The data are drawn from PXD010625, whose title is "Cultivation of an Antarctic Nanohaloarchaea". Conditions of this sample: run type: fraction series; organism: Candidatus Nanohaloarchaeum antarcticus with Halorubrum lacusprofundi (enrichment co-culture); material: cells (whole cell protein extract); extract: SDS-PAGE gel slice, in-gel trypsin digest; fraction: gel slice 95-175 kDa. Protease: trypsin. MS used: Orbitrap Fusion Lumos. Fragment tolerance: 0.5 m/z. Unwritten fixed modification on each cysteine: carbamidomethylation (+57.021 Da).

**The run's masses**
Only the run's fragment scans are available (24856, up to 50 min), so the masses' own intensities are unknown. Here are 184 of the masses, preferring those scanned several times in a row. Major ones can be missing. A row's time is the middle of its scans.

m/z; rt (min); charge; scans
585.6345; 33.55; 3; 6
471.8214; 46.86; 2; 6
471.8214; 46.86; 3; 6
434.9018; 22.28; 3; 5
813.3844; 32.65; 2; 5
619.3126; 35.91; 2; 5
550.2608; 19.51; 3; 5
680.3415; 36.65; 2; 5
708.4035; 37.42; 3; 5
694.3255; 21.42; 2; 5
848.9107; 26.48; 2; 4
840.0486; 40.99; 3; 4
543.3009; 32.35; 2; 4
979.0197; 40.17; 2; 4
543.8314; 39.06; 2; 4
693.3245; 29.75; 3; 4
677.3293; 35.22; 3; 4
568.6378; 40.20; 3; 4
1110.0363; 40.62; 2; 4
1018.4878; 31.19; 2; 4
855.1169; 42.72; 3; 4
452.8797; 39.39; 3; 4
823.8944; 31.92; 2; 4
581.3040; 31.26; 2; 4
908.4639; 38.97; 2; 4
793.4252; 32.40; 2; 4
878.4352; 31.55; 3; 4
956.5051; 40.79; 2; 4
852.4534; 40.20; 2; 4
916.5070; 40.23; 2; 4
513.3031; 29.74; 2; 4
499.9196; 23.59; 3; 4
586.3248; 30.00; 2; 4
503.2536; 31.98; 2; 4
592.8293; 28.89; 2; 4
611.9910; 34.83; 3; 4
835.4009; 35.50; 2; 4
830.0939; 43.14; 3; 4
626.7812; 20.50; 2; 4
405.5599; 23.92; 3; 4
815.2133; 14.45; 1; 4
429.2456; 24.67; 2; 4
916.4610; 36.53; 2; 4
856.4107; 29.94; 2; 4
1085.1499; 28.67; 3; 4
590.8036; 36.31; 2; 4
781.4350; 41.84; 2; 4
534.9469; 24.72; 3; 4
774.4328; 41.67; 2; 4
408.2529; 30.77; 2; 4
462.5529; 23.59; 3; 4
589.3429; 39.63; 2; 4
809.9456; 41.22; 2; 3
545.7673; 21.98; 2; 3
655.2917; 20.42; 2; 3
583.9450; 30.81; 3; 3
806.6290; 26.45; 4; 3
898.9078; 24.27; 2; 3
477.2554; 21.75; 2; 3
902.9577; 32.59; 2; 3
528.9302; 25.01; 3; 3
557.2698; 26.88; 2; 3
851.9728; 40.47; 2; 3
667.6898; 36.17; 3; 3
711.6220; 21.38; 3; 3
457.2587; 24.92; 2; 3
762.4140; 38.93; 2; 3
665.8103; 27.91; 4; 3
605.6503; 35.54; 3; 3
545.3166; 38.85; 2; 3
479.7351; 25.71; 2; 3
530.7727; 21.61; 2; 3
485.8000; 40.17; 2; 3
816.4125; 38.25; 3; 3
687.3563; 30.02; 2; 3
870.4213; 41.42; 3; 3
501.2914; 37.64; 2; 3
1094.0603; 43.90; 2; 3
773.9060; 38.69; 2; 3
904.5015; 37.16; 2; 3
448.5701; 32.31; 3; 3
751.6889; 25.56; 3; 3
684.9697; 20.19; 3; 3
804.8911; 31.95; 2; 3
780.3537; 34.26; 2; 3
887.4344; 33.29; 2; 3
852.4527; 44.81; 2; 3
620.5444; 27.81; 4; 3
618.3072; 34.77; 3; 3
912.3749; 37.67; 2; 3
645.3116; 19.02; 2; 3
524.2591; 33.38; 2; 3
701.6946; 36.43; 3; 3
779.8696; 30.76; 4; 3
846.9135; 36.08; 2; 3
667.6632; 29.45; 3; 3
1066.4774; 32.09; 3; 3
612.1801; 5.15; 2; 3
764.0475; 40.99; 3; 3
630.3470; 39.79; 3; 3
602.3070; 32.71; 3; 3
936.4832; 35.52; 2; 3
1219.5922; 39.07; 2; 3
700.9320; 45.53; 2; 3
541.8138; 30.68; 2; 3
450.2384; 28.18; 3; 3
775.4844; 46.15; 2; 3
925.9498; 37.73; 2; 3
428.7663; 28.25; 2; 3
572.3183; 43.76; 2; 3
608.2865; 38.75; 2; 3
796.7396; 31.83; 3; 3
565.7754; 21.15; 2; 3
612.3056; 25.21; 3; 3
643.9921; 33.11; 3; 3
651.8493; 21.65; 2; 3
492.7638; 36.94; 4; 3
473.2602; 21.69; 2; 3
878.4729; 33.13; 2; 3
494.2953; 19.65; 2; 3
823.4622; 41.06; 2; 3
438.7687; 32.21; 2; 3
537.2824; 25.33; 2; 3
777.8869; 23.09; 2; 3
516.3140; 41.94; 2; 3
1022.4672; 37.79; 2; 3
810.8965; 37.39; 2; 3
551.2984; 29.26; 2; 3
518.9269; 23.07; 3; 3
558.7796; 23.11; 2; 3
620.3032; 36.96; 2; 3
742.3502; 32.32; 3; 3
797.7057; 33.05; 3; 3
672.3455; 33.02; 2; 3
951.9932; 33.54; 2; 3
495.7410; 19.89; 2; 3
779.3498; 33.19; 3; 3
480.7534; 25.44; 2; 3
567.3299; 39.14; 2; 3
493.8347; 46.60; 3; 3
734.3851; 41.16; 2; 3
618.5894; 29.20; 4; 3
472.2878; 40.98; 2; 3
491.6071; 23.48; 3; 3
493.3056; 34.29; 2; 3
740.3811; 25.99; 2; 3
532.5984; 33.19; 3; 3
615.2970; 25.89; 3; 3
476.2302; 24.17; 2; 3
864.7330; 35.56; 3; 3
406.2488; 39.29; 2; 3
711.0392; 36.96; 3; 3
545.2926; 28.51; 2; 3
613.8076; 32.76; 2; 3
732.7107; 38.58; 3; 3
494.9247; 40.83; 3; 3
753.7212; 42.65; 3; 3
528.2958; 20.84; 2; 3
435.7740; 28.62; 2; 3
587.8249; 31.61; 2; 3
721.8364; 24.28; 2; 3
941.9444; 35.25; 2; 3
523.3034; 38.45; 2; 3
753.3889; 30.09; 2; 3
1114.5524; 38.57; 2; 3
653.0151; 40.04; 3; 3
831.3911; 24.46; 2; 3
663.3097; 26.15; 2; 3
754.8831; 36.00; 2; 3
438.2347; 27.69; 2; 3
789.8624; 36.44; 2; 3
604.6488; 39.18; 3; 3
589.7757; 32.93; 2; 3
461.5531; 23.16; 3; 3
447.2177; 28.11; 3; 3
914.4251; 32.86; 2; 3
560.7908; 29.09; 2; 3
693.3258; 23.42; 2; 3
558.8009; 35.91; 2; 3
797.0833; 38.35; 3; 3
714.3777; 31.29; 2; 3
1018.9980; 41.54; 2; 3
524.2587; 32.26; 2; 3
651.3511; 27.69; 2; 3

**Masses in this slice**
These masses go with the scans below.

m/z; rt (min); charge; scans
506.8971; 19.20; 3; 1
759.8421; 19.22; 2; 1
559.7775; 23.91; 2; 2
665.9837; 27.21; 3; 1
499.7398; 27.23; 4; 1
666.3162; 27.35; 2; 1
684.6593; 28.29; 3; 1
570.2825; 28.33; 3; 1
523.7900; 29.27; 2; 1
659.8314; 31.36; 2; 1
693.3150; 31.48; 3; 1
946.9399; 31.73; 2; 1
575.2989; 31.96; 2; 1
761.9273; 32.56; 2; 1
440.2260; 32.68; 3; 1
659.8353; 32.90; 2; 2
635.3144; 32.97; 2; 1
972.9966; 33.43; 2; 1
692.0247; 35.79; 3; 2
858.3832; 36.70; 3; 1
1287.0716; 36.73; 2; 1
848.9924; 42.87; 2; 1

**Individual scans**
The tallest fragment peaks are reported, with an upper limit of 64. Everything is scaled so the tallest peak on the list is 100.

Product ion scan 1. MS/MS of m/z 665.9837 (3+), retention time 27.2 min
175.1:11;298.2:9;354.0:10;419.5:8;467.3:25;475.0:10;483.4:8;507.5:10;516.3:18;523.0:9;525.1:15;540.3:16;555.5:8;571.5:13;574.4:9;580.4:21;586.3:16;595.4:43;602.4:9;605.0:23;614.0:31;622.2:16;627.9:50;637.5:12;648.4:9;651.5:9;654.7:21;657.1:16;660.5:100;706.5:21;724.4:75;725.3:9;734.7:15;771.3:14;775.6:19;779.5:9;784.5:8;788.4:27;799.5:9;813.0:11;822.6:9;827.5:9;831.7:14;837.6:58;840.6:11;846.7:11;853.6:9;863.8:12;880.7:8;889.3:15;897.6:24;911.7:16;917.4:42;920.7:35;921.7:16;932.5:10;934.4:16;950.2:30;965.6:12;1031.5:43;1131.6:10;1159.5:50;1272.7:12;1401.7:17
Best candidate: DSNLRSDENQLEKYER, 99%
Ion assignments:
ion	m/z
y1	175.1
y4^2	298.2
y6^2	419.5
y3	467.3
y7^2	483.4
b9^2	516.3
y8^2	540.3
b10-H2O^2	571.5
b10^2	580.4
b5	586.3
y4	595.4
y9^2	605.0
y15^3 or b11-H2O^2	627.9
y5	724.4
y5+i	725.3
b7	788.4
y6	837.6
y13^2	840.6
y14^2	897.6
b15^2	911.7
b8	917.4
y7	965.6
b9	1031.5
b10	1159.5
b11	1272.7
b12	1401.7

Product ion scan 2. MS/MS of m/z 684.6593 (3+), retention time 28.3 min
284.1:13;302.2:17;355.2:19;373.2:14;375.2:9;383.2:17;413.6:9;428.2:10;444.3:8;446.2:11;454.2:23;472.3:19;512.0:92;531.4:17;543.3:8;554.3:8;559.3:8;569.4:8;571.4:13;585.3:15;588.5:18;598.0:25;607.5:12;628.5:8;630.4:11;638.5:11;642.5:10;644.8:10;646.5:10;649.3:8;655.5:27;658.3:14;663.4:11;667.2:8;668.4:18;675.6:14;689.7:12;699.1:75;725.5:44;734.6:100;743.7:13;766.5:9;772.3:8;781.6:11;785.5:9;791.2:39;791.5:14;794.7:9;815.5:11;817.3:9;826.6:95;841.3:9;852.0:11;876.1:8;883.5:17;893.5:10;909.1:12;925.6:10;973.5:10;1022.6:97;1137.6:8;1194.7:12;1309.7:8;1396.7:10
Best candidate: EGDVALASDGDPVTGHGELGR, 99%
Ion assignments:
ion	m/z
b3-H2O	284.1
b3	302.2
a4	373.2
b4-H2O	383.2
a5	444.3
b5-H2O	454.2
b5	472.3
y10^2	512.0
y5	531.4
y11^2	569.4
b6	585.3
y12^2	598.0
b7-H2O	638.5
y13^2 or b14-H2O^2	655.5
y6	668.4
y14^2	699.1
y7	725.5
y15^2	734.6
y16^2	791.2
y8 or y17^2	826.6
y18^2	876.1
y9	925.6
y10	1022.6
y11	1137.6
y12	1194.7
y13	1309.7
y14	1396.7

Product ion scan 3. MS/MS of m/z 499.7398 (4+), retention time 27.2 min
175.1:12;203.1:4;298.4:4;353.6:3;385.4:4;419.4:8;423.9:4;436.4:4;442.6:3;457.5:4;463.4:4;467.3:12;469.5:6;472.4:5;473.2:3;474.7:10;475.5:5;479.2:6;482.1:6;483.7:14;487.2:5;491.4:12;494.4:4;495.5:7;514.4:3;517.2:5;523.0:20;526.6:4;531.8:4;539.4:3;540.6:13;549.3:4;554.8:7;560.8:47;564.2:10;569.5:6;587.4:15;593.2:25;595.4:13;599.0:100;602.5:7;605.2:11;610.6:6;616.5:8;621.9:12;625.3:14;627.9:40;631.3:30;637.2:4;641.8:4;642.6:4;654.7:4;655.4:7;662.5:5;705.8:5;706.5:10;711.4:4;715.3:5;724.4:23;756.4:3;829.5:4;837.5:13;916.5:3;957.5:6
Same neutral mass as scan 1, in a different charge state and at about the same time. Recurring here: that scan's y3, y4, y5, y6, y8^2 and y9^2.
Best candidate: DSNLRSDENQLEKYER, 99%
Ion assignments:
ion	m/z
y1 or a2	175.1
b2	203.1
y3	467.3
y12^3	523.0
y8^2	540.6
y13^3	560.8
y4	595.4
y14^3	599.0
y9^2	605.2
y15^3 or b11-H2O^2	627.9
b6-H2O	655.4
y10^2	662.5
y11^2	705.8
y5	724.4
y6	837.5

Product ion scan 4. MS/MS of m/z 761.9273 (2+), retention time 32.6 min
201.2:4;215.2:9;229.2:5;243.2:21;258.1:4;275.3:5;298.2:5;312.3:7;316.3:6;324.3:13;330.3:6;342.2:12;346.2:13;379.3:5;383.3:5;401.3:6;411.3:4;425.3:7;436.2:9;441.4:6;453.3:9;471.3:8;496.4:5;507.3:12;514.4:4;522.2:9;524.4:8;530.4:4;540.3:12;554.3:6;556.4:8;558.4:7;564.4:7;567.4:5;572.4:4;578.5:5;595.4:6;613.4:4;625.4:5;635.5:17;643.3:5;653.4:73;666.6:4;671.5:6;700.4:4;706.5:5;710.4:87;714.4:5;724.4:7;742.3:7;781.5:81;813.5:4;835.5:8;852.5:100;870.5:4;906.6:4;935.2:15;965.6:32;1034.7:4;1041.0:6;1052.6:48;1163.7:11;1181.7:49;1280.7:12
Best candidate: ELVESLAAGPPIAQK, 99%
Ion assignments:
ion	m/z
a2	215.2
b2	243.2
y2-NH3	258.1
y2	275.3
b3-H2O	324.3
b3	342.2
y3	346.2
y4-H2O	441.4
b4-H2O	453.3
b4	471.3
a5	530.4
b5-H2O	540.3
y5	556.4
b5	558.4
y6-H2O	635.5
a6	643.3
y6	653.4
b6	671.5
y7	710.4
a7	714.4
b7-H2O	724.4
b7	742.3
y8	781.5
b8	813.5
y9-NH3	835.5
y9	852.5
b9	870.5
y10	965.6
y11-H2O	1034.7
y11	1052.6
y12-H2O	1163.7
y12	1181.7
y13	1280.7

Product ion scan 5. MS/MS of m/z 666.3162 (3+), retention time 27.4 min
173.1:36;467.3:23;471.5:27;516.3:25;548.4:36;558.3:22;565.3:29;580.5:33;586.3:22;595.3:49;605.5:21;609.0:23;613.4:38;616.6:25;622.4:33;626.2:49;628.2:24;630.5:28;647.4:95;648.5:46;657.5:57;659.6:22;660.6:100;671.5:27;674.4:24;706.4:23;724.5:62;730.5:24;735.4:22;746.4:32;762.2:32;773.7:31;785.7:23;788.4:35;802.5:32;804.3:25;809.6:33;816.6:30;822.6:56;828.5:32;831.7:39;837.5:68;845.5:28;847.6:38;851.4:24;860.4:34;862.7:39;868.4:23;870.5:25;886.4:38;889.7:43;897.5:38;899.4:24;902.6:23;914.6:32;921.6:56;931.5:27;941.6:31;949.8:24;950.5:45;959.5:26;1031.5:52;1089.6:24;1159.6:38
Best candidate: DSNLRSDENQLEKYER selected as M+1, 98%
Ion assignments:
ion	m/z
y3	467.3
b9^2	516.3
b14^3	565.3
b10^2	580.5
b5	586.3
y4	595.3
y5	724.5
b7	788.4
y6	837.5
y14^2	897.5
b8-H2O	899.4
b15-H2O^2	902.6
b9	1031.5
b10	1159.6

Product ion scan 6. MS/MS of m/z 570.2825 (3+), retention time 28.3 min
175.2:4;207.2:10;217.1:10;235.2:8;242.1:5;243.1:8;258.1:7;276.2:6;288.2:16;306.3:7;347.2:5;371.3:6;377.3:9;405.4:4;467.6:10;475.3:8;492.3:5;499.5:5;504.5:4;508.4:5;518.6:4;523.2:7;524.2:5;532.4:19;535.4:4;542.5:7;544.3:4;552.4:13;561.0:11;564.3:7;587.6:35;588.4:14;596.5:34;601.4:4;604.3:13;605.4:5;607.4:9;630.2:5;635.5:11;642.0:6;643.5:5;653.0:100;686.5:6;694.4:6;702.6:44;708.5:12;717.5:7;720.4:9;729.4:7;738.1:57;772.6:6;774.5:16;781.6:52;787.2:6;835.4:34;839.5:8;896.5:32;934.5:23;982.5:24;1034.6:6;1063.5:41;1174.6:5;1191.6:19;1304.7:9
Best candidate: FSAVLQECGIEKGDR, 99%
Ion assignments:
ion	m/z
y1	175.2
a2	207.2
b2-H2O	217.1
b2	235.2
b3-H2O	288.2
b3	306.3
y3	347.2
a4	377.3
b4	405.4
y8^2	467.6
y4	475.3
y9-H2O^2	523.2
y9^2	532.4
b10-H2O^2	544.3
y10^2	596.5
y5	604.3
y5+i	605.4
y11^2	653.0
y12^2	702.6
y6	717.5
y13^2	738.1
y7	774.5
y14^2	781.6
y8	934.5
y9	1063.5
y10-NH3	1174.6
y10	1191.6
y11	1304.7

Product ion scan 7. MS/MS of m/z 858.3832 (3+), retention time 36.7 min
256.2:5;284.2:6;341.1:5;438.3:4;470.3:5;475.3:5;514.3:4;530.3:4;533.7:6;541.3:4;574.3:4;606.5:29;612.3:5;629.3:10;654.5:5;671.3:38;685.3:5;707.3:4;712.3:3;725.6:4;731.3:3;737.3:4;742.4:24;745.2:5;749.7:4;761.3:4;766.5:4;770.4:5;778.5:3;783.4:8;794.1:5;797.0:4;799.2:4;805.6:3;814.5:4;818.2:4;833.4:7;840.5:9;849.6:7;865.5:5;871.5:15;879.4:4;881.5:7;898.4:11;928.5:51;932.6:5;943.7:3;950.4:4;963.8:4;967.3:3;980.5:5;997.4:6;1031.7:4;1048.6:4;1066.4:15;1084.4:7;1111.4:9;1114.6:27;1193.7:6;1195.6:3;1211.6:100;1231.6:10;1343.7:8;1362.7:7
Best candidate: VNQGDDPGDVSFMPWGEAPVNEGR, 99%
Ion assignments:
ion	m/z
y4	475.3
b5	514.3
y5	574.3
y11^2	606.5
b6-NH3	612.3
b6	629.3
y6	671.3
y7	742.4
b8	783.4
y8	871.5
b9	898.4
y9	928.5
b10-NH3	980.5
b10	997.4
b11-H2O	1066.4
b11	1084.4
y10	1114.6
y11-H2O	1193.7
y11	1211.6
b12	1231.6
b13	1362.7

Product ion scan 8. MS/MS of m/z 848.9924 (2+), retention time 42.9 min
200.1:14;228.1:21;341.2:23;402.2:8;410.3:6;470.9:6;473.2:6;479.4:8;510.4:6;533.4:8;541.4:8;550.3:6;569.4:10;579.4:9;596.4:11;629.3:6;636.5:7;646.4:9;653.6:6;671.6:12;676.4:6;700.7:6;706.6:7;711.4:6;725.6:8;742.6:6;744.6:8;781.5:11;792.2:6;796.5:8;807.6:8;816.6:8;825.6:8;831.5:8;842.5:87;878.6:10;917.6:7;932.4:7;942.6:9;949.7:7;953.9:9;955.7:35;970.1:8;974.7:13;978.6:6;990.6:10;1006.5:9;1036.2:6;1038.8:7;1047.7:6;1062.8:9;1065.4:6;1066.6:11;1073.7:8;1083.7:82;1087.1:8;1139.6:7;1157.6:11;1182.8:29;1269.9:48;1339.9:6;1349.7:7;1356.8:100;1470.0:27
Best candidate: NLLSSVQLPVLMLNR, 99%
Ion assignments:
ion	m/z
a2	200.1
b2	228.1
b3	341.2
y3	402.2
b4-H2O	410.3
y4	533.4
b6-H2O	596.4
y5-NH3	629.3
y5	646.4
b7	742.6
y14^2	792.2
y7-NH3	825.6
y7	842.5
y8	955.7
y9-NH3	1066.6
y9	1083.7
y10	1182.8
y11	1269.9
y12-NH3	1339.9
y12	1356.8
y13	1470.0

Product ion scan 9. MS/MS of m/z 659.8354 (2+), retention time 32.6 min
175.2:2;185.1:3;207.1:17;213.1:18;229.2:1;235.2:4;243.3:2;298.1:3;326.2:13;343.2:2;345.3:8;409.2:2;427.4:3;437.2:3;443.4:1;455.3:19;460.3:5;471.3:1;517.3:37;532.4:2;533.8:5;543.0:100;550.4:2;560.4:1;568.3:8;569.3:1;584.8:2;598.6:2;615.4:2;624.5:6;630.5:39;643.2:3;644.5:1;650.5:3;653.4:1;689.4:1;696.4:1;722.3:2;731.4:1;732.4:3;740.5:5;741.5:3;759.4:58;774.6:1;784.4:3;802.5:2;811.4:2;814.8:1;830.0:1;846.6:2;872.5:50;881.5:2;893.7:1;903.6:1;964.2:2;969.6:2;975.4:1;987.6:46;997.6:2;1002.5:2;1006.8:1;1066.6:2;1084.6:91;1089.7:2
Best candidate: AYPDIEIGDAVR, 99%
Ion assignments:
ion	m/z
y1	175.2
a2	207.1
b2	235.2
y3	345.3
y4	460.3
y5	517.3
a5	532.4
y10^2	543.0
y11^2	624.5
y6	630.5
y7	759.4
b7-H2O	784.4
y8	872.5
y9-H2O	969.6
y9	987.6
y10	1084.6

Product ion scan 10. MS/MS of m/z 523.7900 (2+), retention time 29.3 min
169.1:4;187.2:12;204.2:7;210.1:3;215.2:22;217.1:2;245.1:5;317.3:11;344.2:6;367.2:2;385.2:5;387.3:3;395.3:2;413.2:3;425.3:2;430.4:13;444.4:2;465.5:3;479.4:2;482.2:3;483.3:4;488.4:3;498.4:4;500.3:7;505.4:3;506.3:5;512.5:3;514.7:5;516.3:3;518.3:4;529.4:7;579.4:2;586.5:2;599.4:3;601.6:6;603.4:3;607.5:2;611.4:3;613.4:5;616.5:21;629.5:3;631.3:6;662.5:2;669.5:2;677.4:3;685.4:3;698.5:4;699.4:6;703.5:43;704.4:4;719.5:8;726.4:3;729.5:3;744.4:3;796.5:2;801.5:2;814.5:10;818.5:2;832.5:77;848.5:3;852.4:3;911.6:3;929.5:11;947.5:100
Best candidate: VDESSVLLGK, 99%
Ion assignments:
ion	m/z
a2 or y2-NH3	187.2
y2	204.2
b2	215.2
y3	317.3
b3	344.2
y4	430.4
b5-H2O	500.3
b5	518.3
y5	529.4
y6	616.5
y7-H2O	685.4
y7	703.5
y7+i	704.4
y8-H2O	814.5
y8	832.5
y9-H2O	929.5
y9	947.5

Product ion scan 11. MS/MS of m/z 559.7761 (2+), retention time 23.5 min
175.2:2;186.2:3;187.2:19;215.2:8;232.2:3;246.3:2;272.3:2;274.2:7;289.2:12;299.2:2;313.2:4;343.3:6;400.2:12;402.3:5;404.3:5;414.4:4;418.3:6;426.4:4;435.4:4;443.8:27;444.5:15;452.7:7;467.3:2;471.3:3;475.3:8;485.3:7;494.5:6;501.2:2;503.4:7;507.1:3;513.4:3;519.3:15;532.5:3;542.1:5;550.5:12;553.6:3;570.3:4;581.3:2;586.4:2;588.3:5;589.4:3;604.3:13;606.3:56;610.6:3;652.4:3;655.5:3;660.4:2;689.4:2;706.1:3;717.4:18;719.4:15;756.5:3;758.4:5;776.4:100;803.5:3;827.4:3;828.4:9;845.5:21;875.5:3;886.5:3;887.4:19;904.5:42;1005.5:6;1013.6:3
Best candidate: DVQGLSTENR, 99%
Ion assignments:
ion	m/z
y1	175.2
a2	187.2
b2	215.2
y2-NH3	272.3
y2	289.2
b3	343.3
b4	400.2
y3	418.3
y8-H2O^2	443.8
a5	485.3
y4-H2O	501.2
b5	513.4
y4	519.3
y5-H2O	588.3
y5	606.3
y6	719.4
y7-H2O	758.4
y7	776.4
y8-H2O	886.5
y8-NH3	887.4
y8	904.5

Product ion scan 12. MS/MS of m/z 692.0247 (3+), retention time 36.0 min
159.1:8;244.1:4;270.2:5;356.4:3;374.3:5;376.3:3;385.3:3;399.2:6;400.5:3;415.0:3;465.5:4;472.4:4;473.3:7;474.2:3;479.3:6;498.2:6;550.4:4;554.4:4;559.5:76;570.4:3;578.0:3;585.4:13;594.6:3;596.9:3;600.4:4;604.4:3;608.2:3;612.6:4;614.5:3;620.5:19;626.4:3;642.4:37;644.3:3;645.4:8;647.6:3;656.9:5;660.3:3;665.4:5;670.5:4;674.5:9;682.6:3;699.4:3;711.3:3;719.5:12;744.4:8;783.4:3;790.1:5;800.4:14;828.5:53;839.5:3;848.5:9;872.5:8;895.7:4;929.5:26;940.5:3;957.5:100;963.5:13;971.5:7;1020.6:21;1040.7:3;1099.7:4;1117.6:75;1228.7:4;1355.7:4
Best candidate: RLDSLGWEPGDEVFVQVK, 99%
Ion assignments:
ion	m/z
immonium W	159.1
b2	270.2
y3	374.3
b3	385.3
b4	472.4
y4	473.3
y4+i	474.2
b8^2	479.3
y10^2	559.5
b5	585.4
y5	620.5
b6	642.4
y6	719.5
a7	800.4
b7	828.5
y7	848.5
a8	929.5
b8-NH3	940.5
b8	957.5
y8	963.5
y9	1020.6
y10	1117.6
y11-H2O	1228.7
b12	1355.7

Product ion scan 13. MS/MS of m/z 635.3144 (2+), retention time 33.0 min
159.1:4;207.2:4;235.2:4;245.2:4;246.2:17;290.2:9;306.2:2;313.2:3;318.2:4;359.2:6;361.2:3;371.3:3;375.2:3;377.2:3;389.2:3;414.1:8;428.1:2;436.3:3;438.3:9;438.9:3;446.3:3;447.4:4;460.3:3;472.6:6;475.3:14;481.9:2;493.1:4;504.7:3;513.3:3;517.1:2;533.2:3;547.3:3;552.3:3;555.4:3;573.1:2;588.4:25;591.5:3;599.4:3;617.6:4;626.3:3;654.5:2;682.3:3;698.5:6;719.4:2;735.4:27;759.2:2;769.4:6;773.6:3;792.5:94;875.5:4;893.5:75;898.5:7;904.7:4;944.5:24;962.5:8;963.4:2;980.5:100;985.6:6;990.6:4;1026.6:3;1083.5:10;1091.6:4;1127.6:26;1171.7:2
Best candidate: AAFSTGFLNDAR, 99%
Ion assignments:
ion	m/z
y2	246.2
b3	290.2
b4-H2O	359.2
y3	361.2
b4	377.2
y8-H2O^2	438.3
y8^2	447.4
b5-H2O	460.3
y4	475.3
y5	588.4
precursor-H2O^2	626.3
b7	682.3
y6	735.4
y7	792.5
y8-H2O	875.5
y8	893.5
y9-H2O	962.5
y9	980.5
y10	1127.6

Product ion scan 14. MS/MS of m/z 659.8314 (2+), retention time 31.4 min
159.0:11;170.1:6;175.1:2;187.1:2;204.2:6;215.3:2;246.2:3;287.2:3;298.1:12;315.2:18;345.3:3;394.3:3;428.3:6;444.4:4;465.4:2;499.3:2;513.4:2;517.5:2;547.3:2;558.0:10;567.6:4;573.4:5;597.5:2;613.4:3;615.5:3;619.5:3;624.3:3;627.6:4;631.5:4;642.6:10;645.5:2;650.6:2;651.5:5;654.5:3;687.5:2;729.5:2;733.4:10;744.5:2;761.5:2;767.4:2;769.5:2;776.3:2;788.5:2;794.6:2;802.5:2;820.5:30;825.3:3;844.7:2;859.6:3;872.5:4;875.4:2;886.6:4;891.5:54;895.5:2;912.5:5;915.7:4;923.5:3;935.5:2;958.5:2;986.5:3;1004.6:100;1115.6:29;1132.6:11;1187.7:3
Best candidate: WQLASCEVVAR, 99%
Ion assignments:
ion	m/z
y1	175.1
y2	246.2
b2-NH3	298.1
b2	315.2
y3	345.3
b3	428.3
y4	444.4
b4	499.3
y10-H2O^2	558.0
y5	573.4
y6	733.4
y7	820.5
b7	875.4
y8	891.5
y9-H2O	986.5
y9	1004.6
y10-NH3	1115.6
y10	1132.6

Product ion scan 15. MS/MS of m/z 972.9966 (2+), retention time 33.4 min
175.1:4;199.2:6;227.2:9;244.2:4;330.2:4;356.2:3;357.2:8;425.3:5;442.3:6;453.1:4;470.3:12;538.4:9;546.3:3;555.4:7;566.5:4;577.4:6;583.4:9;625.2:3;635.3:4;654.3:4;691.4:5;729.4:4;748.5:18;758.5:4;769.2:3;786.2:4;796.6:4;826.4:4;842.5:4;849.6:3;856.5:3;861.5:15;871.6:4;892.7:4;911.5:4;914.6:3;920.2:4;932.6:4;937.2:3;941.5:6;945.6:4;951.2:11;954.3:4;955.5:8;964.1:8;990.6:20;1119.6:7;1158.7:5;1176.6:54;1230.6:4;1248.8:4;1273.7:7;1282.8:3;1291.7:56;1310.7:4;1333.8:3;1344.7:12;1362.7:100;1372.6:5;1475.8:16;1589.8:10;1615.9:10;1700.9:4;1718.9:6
Best candidate: LLENIADGEELGNTSTLR, 99%
Ion assignments:
ion	m/z
y1	175.1
a2	199.2
b2	227.2
b3	356.2
a4	442.3
b4-NH3	453.1
b4	470.3
a5	555.4
b5-NH3	566.5
y5	577.4
b5	583.4
b6	654.3
y6	691.4
y7	748.5
b8	826.4
y8	861.5
b9	955.5
precursor-H2O^2	964.1
y9	990.6
y10	1119.6
y11-H2O	1158.7
y11	1176.6
y12-H2O	1273.7
y12	1291.7
y13-H2O	1344.7
y13	1362.7
y14	1475.8
y15	1589.8
y16-H2O	1700.9
y16	1718.9

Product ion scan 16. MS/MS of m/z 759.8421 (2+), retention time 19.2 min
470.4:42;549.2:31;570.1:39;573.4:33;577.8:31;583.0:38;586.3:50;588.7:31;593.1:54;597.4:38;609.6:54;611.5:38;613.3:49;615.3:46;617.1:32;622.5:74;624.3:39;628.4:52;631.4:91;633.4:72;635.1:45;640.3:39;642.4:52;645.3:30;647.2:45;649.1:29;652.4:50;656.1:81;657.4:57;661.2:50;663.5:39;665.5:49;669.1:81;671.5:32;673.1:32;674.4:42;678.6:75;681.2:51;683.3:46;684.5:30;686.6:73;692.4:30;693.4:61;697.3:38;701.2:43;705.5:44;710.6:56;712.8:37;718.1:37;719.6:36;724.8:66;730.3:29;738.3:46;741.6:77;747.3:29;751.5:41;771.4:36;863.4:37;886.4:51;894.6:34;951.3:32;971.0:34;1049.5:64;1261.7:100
Best candidate: TRPDADDDGSATAAR, 99%
Ion assignments:
ion	m/z
b4	470.4
y12^2	583.0
y13^2	631.4
y7	633.4
y8-H2O	730.3
b7	771.4
y9	863.4
b8	886.4
y11	1049.5
y13	1261.7

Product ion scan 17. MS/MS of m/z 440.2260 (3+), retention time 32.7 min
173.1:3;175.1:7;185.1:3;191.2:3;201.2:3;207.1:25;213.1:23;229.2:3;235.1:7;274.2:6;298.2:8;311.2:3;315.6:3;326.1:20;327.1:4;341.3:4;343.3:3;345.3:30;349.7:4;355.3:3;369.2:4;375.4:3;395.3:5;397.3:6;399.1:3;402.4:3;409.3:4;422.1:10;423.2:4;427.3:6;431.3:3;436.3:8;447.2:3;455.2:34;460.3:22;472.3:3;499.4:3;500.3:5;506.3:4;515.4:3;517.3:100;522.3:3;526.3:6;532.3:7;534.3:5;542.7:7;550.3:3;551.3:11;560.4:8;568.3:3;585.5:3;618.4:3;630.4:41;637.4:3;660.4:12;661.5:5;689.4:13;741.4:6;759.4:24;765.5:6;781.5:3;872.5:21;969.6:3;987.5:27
Same neutral mass as scan 9, at another charge and at about the same time. Shared peaks include that scan's b2, y1, y4, y5, y6, y7, y8 and y9.
Best candidate: AYPDIEIGDAVR, 99%
Ion assignments:
ion	m/z
y1	175.1
a2	207.1
b2	235.1
y2	274.2
y3 or b6^2	345.3
b4	447.2
y4	460.3
y5	517.3
b5	560.4
y6	630.4
b6	689.4
y7	759.4
y8	872.5
y9-H2O	969.6
y9	987.5

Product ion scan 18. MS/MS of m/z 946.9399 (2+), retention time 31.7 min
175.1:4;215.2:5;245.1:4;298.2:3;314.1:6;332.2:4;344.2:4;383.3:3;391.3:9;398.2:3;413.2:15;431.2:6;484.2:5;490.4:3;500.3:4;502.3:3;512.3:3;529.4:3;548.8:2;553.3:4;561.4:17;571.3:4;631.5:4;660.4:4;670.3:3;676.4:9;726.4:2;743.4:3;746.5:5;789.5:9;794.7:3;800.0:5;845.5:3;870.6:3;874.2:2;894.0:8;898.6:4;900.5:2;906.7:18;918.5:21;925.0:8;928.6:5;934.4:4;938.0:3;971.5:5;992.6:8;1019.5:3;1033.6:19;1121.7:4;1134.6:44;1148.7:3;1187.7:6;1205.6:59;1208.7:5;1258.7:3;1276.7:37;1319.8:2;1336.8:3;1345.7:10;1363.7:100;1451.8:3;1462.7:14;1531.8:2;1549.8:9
Best candidate: VDESVSAATDEIDAVSER, 99%
Ion assignments:
ion	m/z
y1	175.1
b2	215.2
b3	344.2
y3	391.3
b4-H2O	413.2
b4	431.2
y4	490.4
a5	502.3
b5-H2O	512.3
y5	561.4
a7	660.4
b7-H2O	670.3
y6	676.4
y7	789.5
y8-H2O	900.5
y8	918.5
precursor-H2O^2	938.0
y9	1033.6
y10	1134.6
y11-H2O	1187.7
y11	1205.6
y12-H2O	1258.7
y12	1276.7
y13-H2O	1345.7
y13	1363.7
y14	1462.7
y15-H2O	1531.8
y15	1549.8

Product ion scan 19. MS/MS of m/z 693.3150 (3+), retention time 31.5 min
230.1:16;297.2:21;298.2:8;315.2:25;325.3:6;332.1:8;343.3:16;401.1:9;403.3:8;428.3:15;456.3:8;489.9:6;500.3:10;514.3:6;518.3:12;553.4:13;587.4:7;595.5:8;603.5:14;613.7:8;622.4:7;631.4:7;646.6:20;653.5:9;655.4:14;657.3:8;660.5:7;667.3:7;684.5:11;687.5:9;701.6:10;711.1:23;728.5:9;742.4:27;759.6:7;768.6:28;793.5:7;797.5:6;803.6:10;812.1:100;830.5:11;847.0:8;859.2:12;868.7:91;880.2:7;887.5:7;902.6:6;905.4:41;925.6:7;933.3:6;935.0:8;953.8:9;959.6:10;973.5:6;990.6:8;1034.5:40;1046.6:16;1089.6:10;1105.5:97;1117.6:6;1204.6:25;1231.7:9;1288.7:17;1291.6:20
Best candidate: GDGLLSDESVAEYSHDVER, 99%
Ion assignments:
ion	m/z
b3	230.1
a4	315.2
b4-H2O	325.3
b4	343.3
y3	403.3
a5	428.3
b5	456.3
y4-H2O	500.3
y4	518.3
y9^2	553.4
b12^2	587.4
y11^2	646.6
y5	655.4
precursor-H2O^3	687.5
y12^2	711.1
y6	742.4
y13^2	768.6
y14^2	812.1
y15^2	868.7
y7-H2O	887.5
y7	905.4
y17^2	953.8
b10	973.5
y8	1034.5
y9	1105.5
y10	1204.6
y11	1291.6

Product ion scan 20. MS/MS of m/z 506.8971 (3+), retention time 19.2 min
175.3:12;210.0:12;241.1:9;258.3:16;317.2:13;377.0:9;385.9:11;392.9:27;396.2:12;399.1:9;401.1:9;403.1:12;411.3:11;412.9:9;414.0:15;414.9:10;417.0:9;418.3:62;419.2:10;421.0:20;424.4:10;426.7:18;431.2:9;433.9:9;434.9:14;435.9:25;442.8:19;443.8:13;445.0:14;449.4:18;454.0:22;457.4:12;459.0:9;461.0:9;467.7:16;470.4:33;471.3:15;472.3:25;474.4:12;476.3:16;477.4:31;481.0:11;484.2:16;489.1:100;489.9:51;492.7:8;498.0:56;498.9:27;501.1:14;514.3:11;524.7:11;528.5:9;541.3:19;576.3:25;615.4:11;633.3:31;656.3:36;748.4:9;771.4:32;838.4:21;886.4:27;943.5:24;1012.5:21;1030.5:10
The same neutral mass as scan 16, at another charge and at about the same time. Shared peaks include that scan's b4, b7, b8 and y7.
Best candidate: TRPDADDDGSATAAR, 99%
Ion assignments:
ion	m/z
y1	175.3
b2	258.3
y3	317.2
y4	418.3
y4+i	419.2
b4	470.4
precursor-H2O^3	501.1
b5	541.3
y6	576.3
y7	633.3
b6	656.3
y8	748.4
b7	771.4
b8	886.4
b9	943.5

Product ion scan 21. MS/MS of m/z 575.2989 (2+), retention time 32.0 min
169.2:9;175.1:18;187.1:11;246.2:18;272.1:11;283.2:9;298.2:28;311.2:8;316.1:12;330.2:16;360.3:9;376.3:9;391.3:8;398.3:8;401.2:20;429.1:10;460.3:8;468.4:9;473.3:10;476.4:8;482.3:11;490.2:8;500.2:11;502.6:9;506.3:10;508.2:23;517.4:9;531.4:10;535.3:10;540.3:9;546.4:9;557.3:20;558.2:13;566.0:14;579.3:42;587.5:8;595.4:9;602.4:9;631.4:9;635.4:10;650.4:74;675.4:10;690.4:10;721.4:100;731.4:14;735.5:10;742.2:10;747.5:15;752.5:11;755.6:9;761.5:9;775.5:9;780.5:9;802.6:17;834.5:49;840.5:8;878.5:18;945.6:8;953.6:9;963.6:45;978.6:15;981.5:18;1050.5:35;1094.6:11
Best candidate: VSELAAAFDAR, 99%
Ion assignments:
ion	m/z
b2-H2O	169.2
y1	175.1
b2	187.1
y2	246.2
b3-H2O	298.2
b3	316.1
a4	401.2
b5-H2O or y9^2	482.3
y4-H2O	490.2
b5	500.2
y4	508.2
y5	579.3
y6	650.4
y7	721.4
y8	834.5
y9-H2O	945.6
y9	963.6
y10	1050.5

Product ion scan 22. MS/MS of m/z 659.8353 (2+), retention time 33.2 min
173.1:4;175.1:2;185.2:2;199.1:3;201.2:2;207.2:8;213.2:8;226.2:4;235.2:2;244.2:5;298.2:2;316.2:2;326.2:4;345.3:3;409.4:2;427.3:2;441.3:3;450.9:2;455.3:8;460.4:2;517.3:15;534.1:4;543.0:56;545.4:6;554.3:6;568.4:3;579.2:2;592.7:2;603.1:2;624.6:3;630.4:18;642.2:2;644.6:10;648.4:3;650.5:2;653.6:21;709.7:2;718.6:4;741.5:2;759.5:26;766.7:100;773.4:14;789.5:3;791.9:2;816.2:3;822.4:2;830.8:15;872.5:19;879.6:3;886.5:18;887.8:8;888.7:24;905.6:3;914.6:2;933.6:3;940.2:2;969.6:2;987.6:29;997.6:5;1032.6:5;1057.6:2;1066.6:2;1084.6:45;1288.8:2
The same neutral mass as scan 17, in a different charge state. The peaks in common include that scan's b2, y1, y4, y5, y6, y7, y8 and y9.
Best candidate: AYPDIEIGDAVR, 99%
Ion assignments:
ion	m/z
y1	175.1
a2	207.2
b2	235.2
y3	345.3
y4	460.4
y5	517.3
y10^2	543.0
y11^2	624.6
y6	630.4
y7	759.5
y8	872.5
y9-H2O	969.6
y9	987.6
y10-H2O	1066.6
y10	1084.6

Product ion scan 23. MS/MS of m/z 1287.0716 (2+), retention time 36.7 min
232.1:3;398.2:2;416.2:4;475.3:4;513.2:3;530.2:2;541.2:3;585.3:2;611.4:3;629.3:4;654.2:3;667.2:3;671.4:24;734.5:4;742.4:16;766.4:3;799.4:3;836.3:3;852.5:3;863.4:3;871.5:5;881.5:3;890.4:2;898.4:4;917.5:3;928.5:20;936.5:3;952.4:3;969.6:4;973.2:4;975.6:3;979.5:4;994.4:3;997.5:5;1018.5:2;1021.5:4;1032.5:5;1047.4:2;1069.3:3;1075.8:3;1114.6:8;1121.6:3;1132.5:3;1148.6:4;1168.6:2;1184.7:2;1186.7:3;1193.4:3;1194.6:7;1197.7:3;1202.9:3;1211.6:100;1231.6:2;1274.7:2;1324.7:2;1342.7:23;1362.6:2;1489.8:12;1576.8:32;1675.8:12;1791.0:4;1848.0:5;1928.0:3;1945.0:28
Same neutral mass as scan 7, in a different charge state and at about the same time. Shared peaks include scan 7's b13, y4, y6, y7, y8, y9, y10 and y11.
Best candidate: VNQGDDPGDVSFMPWGEAPVNEGR, 99%
Ion assignments:
ion	m/z
y2	232.1
y4	475.3
b6-H2O	611.4
b6	629.3
y6	671.4
y7	742.4
b8-NH3	766.4
y8	871.5
b9-NH3	881.5
b9	898.4
y9	928.5
a10	969.6
y18^2	973.2
b10-H2O	979.5
b10	997.5
y19-H2O^2	1021.5
y10	1114.6
y11-NH3	1194.6
y11	1211.6
b12	1231.6
y12-H2O	1324.7
y12	1342.7
b13	1362.6
y13	1489.8
y14	1576.8
y15	1675.8
y16	1791.0
y17	1848.0
y18-NH3	1928.0
y18	1945.0

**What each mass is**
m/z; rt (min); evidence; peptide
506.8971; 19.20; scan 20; TRPDADDDGSATAAR
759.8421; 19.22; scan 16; TRPDADDDGSATAAR
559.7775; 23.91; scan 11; DVQGLSTENR
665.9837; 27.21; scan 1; DSNLRSDENQLEKYER
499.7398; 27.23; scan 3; DSNLRSDENQLEKYER
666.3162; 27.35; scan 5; DSNLRSDENQLEKYER selected as M+1
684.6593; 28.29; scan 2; EGDVALASDGDPVTGHGELGR
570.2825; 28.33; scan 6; FSAVLQECGIEKGDR
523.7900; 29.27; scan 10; VDESSVLLGK
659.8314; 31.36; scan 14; WQLASCEVVAR
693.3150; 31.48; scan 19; GDGLLSDESVAEYSHDVER
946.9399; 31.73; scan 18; VDESVSAATDEIDAVSER
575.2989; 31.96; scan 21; VSELAAAFDAR
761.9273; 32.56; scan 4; ELVESLAAGPPIAQK
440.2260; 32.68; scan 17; AYPDIEIGDAVR
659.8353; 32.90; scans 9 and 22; AYPDIEIGDAVR
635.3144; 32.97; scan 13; AAFSTGFLNDAR
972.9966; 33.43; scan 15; LLENIADGEELGNTSTLR
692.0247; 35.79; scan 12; RLDSLGWEPGDEVFVQVK
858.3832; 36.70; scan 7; VNQGDDPGDVSFMPWGEAPVNEGR
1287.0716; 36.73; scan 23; VNQGDDPGDVSFMPWGEAPVNEGR
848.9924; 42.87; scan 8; NLLSSVQLPVLMLNR